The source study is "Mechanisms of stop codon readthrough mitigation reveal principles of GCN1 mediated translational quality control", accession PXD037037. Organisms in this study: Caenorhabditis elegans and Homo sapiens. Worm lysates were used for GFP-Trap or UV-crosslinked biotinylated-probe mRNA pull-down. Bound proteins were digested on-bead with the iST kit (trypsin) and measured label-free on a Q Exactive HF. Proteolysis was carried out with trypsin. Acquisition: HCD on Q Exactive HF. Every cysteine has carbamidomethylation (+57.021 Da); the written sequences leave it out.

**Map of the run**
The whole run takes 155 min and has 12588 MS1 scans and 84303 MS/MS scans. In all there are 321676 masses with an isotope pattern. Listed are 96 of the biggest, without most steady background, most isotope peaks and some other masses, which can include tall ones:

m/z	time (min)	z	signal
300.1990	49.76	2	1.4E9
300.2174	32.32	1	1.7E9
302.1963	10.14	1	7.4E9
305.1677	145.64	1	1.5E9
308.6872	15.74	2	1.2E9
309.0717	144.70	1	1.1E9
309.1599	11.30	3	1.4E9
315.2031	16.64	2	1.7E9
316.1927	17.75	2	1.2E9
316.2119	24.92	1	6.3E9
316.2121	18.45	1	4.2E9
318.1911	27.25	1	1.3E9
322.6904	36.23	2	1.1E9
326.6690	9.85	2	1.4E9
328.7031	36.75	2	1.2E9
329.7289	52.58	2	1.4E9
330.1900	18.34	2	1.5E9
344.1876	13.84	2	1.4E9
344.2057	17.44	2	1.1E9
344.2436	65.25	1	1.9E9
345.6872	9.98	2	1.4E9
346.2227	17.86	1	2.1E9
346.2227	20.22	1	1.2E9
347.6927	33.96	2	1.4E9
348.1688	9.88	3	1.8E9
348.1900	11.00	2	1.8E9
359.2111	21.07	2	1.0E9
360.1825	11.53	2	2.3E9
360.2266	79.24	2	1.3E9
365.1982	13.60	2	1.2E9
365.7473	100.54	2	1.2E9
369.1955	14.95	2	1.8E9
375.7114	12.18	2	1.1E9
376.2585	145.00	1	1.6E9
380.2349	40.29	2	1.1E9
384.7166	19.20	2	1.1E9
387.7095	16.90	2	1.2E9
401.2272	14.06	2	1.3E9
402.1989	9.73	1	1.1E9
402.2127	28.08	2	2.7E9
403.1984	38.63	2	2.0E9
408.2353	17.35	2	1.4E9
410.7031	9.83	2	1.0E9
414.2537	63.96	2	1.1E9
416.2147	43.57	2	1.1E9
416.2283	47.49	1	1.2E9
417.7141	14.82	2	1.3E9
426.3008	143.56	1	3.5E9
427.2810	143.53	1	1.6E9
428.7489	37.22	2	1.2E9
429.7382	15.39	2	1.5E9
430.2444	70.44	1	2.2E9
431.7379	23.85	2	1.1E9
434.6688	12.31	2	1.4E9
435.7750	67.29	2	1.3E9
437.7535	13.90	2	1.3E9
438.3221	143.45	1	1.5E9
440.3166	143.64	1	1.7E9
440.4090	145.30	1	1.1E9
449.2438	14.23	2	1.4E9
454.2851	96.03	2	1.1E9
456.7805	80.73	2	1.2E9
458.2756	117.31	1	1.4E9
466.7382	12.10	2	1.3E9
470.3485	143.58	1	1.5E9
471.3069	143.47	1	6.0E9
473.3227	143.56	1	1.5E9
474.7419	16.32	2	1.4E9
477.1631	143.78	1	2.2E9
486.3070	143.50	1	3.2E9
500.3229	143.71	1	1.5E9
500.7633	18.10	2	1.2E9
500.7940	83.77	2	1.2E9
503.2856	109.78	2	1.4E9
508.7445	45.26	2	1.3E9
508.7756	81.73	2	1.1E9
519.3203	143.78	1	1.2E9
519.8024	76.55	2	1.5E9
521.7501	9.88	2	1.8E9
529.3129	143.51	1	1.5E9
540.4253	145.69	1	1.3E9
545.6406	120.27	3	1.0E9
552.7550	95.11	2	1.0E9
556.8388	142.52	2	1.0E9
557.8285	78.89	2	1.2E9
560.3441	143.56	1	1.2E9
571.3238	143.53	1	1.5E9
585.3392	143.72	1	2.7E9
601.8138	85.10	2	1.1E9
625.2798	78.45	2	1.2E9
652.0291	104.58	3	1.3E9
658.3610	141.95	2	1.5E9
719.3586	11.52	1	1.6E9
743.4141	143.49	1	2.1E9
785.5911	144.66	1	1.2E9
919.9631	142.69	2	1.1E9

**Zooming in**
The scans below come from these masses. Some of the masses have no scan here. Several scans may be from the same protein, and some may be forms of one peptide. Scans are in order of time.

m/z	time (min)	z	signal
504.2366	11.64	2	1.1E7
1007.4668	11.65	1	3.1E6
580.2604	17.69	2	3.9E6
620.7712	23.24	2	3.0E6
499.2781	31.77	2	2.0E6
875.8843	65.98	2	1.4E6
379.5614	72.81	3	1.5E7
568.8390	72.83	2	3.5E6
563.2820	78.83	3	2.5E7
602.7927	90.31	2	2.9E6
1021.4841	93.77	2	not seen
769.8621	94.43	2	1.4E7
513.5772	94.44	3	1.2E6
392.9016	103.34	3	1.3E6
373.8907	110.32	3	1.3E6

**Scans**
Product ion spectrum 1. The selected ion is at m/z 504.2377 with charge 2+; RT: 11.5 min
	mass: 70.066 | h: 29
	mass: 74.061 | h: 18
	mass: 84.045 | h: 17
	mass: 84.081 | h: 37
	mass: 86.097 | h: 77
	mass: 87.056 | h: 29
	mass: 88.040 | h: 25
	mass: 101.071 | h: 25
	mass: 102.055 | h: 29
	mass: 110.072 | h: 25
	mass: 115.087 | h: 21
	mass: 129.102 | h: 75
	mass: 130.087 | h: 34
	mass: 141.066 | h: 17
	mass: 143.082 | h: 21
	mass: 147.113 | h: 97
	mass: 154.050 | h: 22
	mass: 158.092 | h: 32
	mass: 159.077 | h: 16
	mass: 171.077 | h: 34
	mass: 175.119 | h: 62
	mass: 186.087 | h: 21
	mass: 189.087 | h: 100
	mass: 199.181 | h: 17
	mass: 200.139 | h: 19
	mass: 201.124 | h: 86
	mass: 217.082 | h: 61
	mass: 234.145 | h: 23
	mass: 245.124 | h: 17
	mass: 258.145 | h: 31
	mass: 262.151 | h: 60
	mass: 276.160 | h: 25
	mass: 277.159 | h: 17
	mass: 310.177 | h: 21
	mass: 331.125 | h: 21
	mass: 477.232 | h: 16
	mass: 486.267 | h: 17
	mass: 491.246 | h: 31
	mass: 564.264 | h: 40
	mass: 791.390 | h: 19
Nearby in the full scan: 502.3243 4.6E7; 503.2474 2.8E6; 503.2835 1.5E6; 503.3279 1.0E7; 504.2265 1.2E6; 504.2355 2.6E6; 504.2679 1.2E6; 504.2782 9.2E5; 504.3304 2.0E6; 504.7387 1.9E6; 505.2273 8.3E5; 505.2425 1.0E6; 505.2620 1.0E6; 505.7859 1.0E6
Likeliest peptide: SENLSDQSK [0.99]
Source protein: YKT6 (Yeast v-SNARE) homolog (ykt-6, Q9TXZ9)
Annotated peaks: y1 147.113 | y2 234.145 | y4 477.232 | y5 564.264 | y7 791.390 | b2 217.082 | b3 331.125 | y1-H2O 129.102 | y1-NH3 130.087 | a2 189.087 | immonium E-H2O 84.045 | immonium K-NH3 84.081 | immonium L/I 86.097 | immonium N 87.056 | immonium D 88.040 | immonium Q 101.071 | immonium E 102.055

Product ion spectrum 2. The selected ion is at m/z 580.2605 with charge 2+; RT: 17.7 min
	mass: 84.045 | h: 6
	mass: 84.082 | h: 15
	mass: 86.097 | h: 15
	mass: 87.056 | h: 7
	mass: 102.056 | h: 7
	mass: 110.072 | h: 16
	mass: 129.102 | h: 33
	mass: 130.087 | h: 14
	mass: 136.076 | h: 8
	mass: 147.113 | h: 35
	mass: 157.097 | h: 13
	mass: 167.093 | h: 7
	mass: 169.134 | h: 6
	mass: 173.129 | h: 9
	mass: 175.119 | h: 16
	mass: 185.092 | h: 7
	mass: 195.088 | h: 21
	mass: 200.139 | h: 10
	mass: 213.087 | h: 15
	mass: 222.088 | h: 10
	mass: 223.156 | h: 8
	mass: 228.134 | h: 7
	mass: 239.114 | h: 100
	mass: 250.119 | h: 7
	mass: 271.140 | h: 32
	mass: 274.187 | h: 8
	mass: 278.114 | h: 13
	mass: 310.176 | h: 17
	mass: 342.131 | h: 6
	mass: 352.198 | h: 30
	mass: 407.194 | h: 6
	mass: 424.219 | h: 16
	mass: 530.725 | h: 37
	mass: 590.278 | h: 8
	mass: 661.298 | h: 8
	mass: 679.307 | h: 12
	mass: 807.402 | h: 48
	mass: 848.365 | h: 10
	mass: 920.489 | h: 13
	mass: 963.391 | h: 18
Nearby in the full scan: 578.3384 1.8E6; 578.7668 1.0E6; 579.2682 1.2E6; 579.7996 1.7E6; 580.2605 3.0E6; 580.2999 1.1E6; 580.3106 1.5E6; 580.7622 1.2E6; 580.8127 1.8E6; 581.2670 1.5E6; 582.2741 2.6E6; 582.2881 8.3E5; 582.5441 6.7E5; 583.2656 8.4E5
Likeliest peptide: VPDEEAENEK [0.99]
Source protein: Nose resistant-to-fluoxetine protein N-terminal domain-containing protein (oac-32, A0A0K3AXT9)
Annotated peaks: y1 147.113 | y5 590.278 | y7 848.365 | y8 963.391 | y9^2 530.725 | y1-H2O 129.102 | y1-NH3 130.087 | a2 169.134 | immonium E-H2O 84.045 | immonium K-NH3 84.082 | immonium N 87.056 | immonium E 102.056

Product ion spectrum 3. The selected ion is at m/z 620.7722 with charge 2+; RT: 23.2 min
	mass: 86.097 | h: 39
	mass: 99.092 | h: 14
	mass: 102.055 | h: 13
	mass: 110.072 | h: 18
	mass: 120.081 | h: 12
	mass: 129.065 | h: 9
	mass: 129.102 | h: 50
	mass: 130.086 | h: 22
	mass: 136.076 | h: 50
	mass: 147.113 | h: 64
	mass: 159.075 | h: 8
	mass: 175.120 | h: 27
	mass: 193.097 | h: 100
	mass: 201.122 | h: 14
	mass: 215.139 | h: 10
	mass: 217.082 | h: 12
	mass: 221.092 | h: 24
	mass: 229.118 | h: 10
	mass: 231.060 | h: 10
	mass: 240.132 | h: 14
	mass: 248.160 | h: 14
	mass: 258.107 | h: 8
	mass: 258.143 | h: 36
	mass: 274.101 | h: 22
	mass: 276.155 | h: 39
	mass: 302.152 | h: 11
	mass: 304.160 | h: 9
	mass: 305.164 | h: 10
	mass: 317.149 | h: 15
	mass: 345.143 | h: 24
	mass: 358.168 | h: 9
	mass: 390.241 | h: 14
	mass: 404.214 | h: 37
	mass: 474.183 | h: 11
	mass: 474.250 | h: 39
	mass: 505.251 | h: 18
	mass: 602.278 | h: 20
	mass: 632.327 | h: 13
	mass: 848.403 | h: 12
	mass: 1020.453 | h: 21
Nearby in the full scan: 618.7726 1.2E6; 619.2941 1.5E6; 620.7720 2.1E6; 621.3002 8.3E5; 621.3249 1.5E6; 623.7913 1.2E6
Likeliest peptide: GYGDSEGTPTEK [0.99]
Source protein: Serine aminopeptidase S33 domain-containing protein (abhd-12, Q965S2)
Annotated peaks: y1 147.113 | y2 276.155 | y4 474.250 | y6 632.327 | y8 848.403 | y10 1020.453 | b2 221.092 | y1-H2O 129.102 | y1-NH3 130.086 | y2-H2O 258.143 | a2 193.097 | internal GT 159.075 | internal SE 217.082 | immonium E 102.055 | immonium Y 136.076

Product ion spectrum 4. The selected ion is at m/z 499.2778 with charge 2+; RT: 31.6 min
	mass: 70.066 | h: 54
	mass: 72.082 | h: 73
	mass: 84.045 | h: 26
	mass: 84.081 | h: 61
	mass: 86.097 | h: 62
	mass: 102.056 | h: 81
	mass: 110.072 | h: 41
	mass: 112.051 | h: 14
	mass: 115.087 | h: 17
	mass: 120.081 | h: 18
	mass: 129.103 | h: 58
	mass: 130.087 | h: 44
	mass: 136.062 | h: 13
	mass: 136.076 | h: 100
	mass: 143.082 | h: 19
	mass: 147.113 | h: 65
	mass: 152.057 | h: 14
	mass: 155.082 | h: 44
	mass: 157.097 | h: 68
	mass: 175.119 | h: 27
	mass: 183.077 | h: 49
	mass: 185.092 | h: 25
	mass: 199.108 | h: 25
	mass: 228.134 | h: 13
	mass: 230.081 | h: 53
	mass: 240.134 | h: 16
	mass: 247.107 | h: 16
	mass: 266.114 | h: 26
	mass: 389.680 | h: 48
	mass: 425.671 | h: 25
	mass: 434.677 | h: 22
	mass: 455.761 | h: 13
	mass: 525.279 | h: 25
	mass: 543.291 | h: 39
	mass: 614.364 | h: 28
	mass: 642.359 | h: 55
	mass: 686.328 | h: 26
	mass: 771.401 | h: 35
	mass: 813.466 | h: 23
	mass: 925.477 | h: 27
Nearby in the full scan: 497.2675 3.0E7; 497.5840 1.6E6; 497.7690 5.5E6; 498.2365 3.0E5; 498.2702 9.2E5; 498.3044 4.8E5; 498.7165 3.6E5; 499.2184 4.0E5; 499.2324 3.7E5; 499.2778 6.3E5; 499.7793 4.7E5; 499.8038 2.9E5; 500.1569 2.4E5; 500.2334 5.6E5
Likeliest peptide: SPPSHVFVK [0.50]; or none of these [0.50]
Source protein: ZP domain-containing protein (cutl-16, Q09586), if the peptide is right
Annotated peaks: y1 147.113 | y7 813.466 | y8^2 455.761 | b2 185.092 | y1-H2O 129.103 | y1-NH3 130.087 | a2 157.097 | immonium P 70.066 | immonium V 72.082 | immonium K-NH3 84.081 | immonium H 110.072 | immonium F 120.081

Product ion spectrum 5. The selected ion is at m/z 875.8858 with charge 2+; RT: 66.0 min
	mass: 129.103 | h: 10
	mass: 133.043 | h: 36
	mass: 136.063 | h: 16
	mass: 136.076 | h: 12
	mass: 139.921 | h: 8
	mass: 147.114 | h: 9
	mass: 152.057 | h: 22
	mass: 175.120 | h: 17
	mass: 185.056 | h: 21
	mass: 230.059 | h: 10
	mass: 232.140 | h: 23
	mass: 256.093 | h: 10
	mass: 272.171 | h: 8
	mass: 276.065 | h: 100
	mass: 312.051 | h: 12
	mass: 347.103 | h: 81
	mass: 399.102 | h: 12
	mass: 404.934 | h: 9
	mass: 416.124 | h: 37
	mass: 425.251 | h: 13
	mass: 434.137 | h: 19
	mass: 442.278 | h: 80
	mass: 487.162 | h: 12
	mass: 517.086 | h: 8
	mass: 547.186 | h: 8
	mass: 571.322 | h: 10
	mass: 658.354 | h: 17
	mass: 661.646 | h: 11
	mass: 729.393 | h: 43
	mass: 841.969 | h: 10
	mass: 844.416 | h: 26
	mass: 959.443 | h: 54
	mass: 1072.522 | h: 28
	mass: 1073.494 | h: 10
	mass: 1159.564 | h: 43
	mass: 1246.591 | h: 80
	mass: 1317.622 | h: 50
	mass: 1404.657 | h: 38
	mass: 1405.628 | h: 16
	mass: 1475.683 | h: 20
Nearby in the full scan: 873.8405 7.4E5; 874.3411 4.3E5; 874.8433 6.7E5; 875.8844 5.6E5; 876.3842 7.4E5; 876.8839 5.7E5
Likeliest peptide: CDASASSIDDASEPIGR [0.99]
Source protein: ZP domain-containing protein (cutl-16, Q09586)
Annotated peaks: y1 175.120 | y2 232.140 | y4 442.278 | y5 571.322 | y6 658.354 | y7 729.393 | y8 844.416 | y9 959.443 | y10 1072.522 | y11 1159.564 | y12 1246.591 | y13 1317.622 | y14 1404.657 | y15 1475.683 | b2 276.065 | b3 347.103 | b4 434.137 | y4-NH3 425.251 | b4-H2O 416.124 | b5-H2O 487.162 | a1 133.043

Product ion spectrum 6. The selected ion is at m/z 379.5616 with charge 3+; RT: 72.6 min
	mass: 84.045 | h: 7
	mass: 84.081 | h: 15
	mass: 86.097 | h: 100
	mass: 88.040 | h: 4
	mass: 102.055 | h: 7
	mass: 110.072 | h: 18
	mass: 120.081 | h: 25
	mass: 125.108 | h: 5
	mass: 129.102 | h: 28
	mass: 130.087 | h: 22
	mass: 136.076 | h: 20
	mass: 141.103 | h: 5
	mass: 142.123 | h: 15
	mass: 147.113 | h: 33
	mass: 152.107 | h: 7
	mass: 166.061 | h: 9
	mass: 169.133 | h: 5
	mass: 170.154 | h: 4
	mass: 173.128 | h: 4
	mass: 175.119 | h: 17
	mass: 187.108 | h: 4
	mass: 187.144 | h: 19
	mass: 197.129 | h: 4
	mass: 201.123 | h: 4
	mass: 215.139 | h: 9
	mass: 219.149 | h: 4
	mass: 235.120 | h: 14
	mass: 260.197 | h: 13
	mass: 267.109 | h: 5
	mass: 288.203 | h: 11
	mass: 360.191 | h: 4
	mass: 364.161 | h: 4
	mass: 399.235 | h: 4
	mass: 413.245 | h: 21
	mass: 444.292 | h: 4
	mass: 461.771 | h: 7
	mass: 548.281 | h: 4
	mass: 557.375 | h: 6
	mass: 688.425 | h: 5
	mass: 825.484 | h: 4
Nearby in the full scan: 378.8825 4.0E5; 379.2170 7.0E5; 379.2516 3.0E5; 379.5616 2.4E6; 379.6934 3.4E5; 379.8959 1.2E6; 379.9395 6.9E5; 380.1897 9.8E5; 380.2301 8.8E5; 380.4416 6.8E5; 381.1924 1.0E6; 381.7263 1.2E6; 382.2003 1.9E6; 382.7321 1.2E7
Likeliest peptide: LTPHELSVLK [0.99]
Source protein: Alpha-2-macroglobulin RAP C-terminal domain-containing protein (5N226, G5EF26)
Annotated peaks: y1 147.113 | y2 260.197 | y6 688.425 | y7 825.484 | y7^2 413.245 | y8^2 461.771 | b2 215.139 | y1-H2O 129.102 | y1-NH3 130.087 | b2-H2O 197.129 | a2 187.144 | internal LS-CO 173.128 | internal SV 187.108 | internal LS 201.123 | internal PH 235.120 | internal HE 267.109 | internal PHE 364.161 | immonium E-H2O 84.045 | immonium K-NH3 84.081 | immonium L/I 86.097 | immonium E 102.055 | immonium H 110.072

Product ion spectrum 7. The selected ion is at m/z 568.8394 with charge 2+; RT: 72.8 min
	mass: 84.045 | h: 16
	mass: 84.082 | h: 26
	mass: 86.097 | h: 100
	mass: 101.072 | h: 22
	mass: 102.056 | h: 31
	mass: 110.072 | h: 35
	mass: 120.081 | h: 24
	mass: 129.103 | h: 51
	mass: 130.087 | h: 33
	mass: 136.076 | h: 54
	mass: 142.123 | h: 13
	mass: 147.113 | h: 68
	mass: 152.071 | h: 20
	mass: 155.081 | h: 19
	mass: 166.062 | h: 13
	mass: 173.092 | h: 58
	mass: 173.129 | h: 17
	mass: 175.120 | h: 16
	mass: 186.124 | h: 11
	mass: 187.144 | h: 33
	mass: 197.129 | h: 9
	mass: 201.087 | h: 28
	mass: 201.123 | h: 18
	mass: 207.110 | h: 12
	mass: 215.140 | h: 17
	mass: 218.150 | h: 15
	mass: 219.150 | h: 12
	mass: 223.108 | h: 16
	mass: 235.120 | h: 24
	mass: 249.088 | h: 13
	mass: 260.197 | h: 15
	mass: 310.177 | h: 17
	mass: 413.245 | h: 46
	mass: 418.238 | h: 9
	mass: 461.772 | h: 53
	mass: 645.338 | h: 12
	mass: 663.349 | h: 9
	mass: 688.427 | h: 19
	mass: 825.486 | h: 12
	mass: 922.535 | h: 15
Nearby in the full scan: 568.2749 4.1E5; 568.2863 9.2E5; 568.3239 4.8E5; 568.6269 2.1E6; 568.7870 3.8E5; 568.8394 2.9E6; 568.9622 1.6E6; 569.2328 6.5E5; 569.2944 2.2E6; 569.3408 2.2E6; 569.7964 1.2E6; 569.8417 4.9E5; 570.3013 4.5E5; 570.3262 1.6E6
Same neutral mass as scan 6, at another charge and at about the same time. Shared peaks include scan 6's b2, y1, y2, y6, y7, y7^2 and y8^2.
Likeliest peptide: LTPHELSVLK [0.99]
Source protein: Alpha-2-macroglobulin RAP C-terminal domain-containing protein (5N226, G5EF26)
Annotated peaks: y1 147.113 | y2 260.197 | y6 688.427 | y7 825.486 | y7^2 413.245 | y8 922.535 | y8^2 461.772 | b2 215.140 | y1-H2O 129.103 | y1-NH3 130.087 | b2-H2O 197.129 | a2 187.144 | internal LS-CO 173.129 | internal LS 201.123 | internal PH 235.120 | internal PHELSV 663.349 | immonium E-H2O 84.045 | immonium K-NH3 84.082 | immonium L/I 86.097 | immonium E 102.056 | immonium H 110.072

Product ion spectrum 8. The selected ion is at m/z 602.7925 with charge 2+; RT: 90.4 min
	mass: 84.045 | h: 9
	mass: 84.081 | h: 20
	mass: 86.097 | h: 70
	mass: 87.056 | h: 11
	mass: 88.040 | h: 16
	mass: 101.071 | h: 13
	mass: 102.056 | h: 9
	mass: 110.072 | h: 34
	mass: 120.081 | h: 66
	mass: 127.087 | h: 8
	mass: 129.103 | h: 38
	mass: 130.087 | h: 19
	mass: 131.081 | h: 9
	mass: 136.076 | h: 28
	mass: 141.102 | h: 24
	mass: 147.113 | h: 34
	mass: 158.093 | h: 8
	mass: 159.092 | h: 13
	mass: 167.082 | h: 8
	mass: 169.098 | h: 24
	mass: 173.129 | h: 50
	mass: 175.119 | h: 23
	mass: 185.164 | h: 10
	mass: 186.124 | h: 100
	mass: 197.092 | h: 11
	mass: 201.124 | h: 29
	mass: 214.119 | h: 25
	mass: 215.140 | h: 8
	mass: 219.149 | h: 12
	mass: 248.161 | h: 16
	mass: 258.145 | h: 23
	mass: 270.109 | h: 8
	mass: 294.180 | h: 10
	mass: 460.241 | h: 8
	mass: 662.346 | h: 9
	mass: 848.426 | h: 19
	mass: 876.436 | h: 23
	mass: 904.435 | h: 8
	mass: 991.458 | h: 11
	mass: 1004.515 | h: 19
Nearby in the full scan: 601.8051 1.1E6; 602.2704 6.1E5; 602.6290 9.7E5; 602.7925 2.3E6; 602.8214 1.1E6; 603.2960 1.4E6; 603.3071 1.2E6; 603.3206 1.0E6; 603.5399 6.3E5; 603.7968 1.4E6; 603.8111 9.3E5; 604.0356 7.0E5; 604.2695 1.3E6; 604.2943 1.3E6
Likeliest peptide: NVDPNANWFK [0.90]
Source protein: Acetyl-coenzyme A transporter 1 (CELE_T26C5.3, Q22816)
Annotated peaks: y1 147.113 | y2 294.180 | y7 876.436 | y8 991.458 | b2 214.119 | y1-H2O 129.103 | y1-NH3 130.087 | b2-NH3 197.092 | a1 87.056 | a2 186.124 | immonium K-NH3 84.081 | immonium D 88.040 | immonium F 120.081 | immonium W 159.092

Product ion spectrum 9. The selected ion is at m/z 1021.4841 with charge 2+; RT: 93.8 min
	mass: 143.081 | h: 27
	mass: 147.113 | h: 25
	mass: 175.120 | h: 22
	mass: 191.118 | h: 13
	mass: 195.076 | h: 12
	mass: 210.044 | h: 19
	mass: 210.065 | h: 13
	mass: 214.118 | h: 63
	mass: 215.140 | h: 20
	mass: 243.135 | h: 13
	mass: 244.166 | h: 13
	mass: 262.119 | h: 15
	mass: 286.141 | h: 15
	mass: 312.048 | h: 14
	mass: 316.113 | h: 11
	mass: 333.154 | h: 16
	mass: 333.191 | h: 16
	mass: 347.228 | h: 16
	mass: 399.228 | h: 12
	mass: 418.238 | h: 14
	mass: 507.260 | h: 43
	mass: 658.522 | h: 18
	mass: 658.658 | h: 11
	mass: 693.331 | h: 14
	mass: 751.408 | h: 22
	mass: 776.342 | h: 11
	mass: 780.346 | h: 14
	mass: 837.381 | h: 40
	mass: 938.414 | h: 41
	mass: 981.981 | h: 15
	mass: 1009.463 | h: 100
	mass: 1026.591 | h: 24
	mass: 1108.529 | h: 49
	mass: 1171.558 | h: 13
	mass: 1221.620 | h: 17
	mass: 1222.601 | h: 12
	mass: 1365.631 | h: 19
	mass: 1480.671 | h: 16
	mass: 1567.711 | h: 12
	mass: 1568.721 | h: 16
Likeliest peptide: AAAFNSDGSLVATGSADCSIK [0.99]
Source protein: Cleavage stimulation factor 50 kDa subunit (cpf-1, Q19864)
Annotated peaks: y1 147.113 | y3 347.228 | y4 507.260 | y6 693.331 | y7 780.346 | y8 837.381 | y9 938.414 | y10 1009.463 | y11 1108.529 | y12 1221.620 | y15 1480.671 | y16 1567.711 | b2 143.081 | b3 214.118 | internal FN 262.119 | internal AFN 333.154 | y16 M+1 1568.721

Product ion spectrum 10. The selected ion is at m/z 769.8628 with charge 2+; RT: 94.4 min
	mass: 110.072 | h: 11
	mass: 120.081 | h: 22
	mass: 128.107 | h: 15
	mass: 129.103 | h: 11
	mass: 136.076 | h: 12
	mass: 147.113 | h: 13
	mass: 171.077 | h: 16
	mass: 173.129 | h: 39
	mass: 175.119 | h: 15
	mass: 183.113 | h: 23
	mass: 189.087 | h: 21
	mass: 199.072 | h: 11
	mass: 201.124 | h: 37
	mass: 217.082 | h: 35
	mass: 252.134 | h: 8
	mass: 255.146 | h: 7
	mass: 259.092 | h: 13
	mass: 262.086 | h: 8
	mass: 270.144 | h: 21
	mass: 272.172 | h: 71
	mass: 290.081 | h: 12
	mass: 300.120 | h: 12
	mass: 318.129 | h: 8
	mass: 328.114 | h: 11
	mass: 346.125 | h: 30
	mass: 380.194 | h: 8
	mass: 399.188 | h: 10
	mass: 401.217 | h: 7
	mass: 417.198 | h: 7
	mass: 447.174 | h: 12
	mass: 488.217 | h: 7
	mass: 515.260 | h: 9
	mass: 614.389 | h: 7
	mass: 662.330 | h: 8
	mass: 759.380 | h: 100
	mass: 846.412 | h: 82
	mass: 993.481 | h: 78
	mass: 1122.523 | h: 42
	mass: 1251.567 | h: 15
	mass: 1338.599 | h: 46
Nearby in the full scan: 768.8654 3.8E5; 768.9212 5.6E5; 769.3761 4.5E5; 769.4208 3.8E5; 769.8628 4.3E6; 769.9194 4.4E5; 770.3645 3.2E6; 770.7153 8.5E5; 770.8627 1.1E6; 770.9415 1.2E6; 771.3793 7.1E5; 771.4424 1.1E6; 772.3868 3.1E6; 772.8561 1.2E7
Likeliest peptide: VTSEEFSPFNEPR [0.99]
Source protein: Alpha-2-macroglobulin RAP C-terminal domain-containing protein (5N226, G5EF26)
Annotated peaks: y1 175.119 | y2 272.172 | y3 401.217 | y4 515.260 | y5 662.330 | y6 759.380 | y6^2 380.194 | y7 846.412 | y8 993.481 | y9 1122.523 | y10 1251.567 | y11 1338.599 | b2 201.124 | b4 417.198 | y2-NH3 255.146 | b2-H2O 183.113 | b3-H2O 270.144 | b4-H2O 399.188 | a2 173.129 | internal TS-H2O 171.077 | internal TS 189.087 | internal SE-H2O 199.072 | internal SE 217.082 | internal EE 259.092 | internal TSE-H2O 300.120 | internal TSE 318.129 | internal SEE-H2O 328.114 | internal SEE 346.125 | internal TSEE 447.174 | internal PFNE 488.217 | immonium F 120.081

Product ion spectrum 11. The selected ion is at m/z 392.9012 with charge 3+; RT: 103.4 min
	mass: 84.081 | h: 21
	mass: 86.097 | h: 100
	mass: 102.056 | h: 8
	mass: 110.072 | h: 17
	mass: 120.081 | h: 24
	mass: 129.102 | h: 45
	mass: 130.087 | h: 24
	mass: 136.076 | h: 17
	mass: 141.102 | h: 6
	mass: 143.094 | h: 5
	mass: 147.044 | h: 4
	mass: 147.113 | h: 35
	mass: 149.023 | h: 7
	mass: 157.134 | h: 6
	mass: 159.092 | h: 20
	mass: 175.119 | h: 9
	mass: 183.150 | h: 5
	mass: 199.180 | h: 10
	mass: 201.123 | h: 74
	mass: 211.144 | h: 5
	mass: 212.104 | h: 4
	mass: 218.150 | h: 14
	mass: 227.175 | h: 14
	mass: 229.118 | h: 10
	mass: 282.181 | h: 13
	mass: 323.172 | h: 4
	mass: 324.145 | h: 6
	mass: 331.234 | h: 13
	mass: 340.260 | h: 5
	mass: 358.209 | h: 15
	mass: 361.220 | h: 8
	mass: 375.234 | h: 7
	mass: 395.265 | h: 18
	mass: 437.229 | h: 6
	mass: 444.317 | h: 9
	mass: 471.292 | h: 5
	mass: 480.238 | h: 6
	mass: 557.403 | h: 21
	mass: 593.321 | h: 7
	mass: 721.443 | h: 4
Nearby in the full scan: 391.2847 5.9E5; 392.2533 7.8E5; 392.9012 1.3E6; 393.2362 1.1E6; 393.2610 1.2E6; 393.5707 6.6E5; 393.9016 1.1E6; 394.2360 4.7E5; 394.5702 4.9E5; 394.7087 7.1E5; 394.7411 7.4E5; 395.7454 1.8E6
Likeliest peptide: IGVWHILPNK [0.99]
Source protein: Serine aminopeptidase S33 domain-containing protein (abhd-12, Q965S2)
Annotated peaks: y1 147.113 | y3 358.209 | y4 471.292 | y6 721.443 | y6^2 361.220 | b5 593.321 | y1-H2O 129.102 | y1-NH3 130.087 | internal WHI 437.229 | internal GVWH 480.238 | immonium K-NH3 84.081 | immonium L/I 86.097 | immonium H 110.072 | immonium W 159.092

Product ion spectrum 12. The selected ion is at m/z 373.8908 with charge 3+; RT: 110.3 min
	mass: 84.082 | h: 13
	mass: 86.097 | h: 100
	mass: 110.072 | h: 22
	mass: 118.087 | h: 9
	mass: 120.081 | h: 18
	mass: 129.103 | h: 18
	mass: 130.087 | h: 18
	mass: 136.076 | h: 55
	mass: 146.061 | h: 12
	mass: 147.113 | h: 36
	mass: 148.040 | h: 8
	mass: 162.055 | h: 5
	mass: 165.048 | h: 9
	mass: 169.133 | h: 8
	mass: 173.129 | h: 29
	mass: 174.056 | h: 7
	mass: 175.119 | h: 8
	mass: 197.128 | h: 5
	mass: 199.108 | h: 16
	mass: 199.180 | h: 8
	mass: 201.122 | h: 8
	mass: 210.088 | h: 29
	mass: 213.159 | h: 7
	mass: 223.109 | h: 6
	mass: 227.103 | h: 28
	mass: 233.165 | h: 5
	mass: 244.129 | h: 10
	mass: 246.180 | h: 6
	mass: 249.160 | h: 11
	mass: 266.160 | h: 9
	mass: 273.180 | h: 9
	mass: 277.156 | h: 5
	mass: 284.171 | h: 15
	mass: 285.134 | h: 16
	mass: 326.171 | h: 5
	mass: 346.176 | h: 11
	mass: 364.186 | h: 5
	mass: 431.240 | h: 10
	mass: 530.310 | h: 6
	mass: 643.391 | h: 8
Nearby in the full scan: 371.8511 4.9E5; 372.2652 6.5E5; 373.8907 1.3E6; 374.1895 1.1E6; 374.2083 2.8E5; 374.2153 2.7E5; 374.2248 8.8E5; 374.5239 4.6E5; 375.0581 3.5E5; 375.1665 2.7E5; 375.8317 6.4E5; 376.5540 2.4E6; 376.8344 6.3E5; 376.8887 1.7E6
Likeliest peptide: LYSILVFHK [0.99]
Source protein: YKT6 (Yeast v-SNARE) homolog (ykt-6, Q9TXZ9)
Annotated peaks: y1 147.113 | y2 284.171 | y3 431.240 | y4 530.310 | y5 643.391 | b2 277.156 | b3 364.186 | y1-H2O 129.103 | y1-NH3 130.087 | y2-H2O 266.160 | b3-H2O 346.176 | a2 249.160 | internal SI-CO 173.129 | internal SI 201.122 | internal LV 213.159 | internal FH 285.134 | immonium K-NH3 84.082 | immonium L/I 86.097 | immonium H 110.072 | immonium F 120.081 | immonium Y 136.076

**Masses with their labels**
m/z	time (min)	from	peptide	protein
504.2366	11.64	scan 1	SENLSDQSK	ykt-6
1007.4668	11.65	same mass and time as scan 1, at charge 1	SENLSDQSK	ykt-6
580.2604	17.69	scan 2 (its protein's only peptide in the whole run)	VPDEEAENEK	oac-32 (rests on one peptide)
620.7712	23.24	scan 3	GYGDSEGTPTEK	abhd-12
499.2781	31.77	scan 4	SPPSHVFVK (uncertain)	cutl-16, if the peptide is right
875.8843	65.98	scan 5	CDASASSIDDASEPIGR	cutl-16
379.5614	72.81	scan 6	LTPHELSVLK	5N226
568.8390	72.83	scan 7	LTPHELSVLK	5N226
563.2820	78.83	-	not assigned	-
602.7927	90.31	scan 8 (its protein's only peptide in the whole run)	NVDPNANWFK	Acetyl-coenzyme A transporter 1 (Q22816) (rests on one peptide)
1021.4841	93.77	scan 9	AAAFNSDGSLVATGSADCSIK	cpf-1
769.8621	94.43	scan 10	VTSEEFSPFNEPR	5N226
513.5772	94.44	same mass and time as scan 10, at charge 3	VTSEEFSPFNEPR	5N226
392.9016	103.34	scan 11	IGVWHILPNK	abhd-12
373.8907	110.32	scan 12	LYSILVFHK	ykt-6

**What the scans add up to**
- Scans 1 and 12: 2 peptides of YKT6 (Yeast v-SNARE) homolog (ykt-6, Q9TXZ9). These scans cover residues 3-11 and 177-185 of its 201 residues.
- Scans 3 and 11: 2 peptides of Serine aminopeptidase S33 domain-containing protein (abhd-12, Q965S2). These scans cover residues 78-87 and 152-163 of its 345 residues.
- Scans 6, 7 and 10: 2 peptides of Alpha-2-macroglobulin RAP C-terminal domain-containing protein (5N226, G5EF26). These scans cover residues 210-222 and 236-245 of its 316 residues.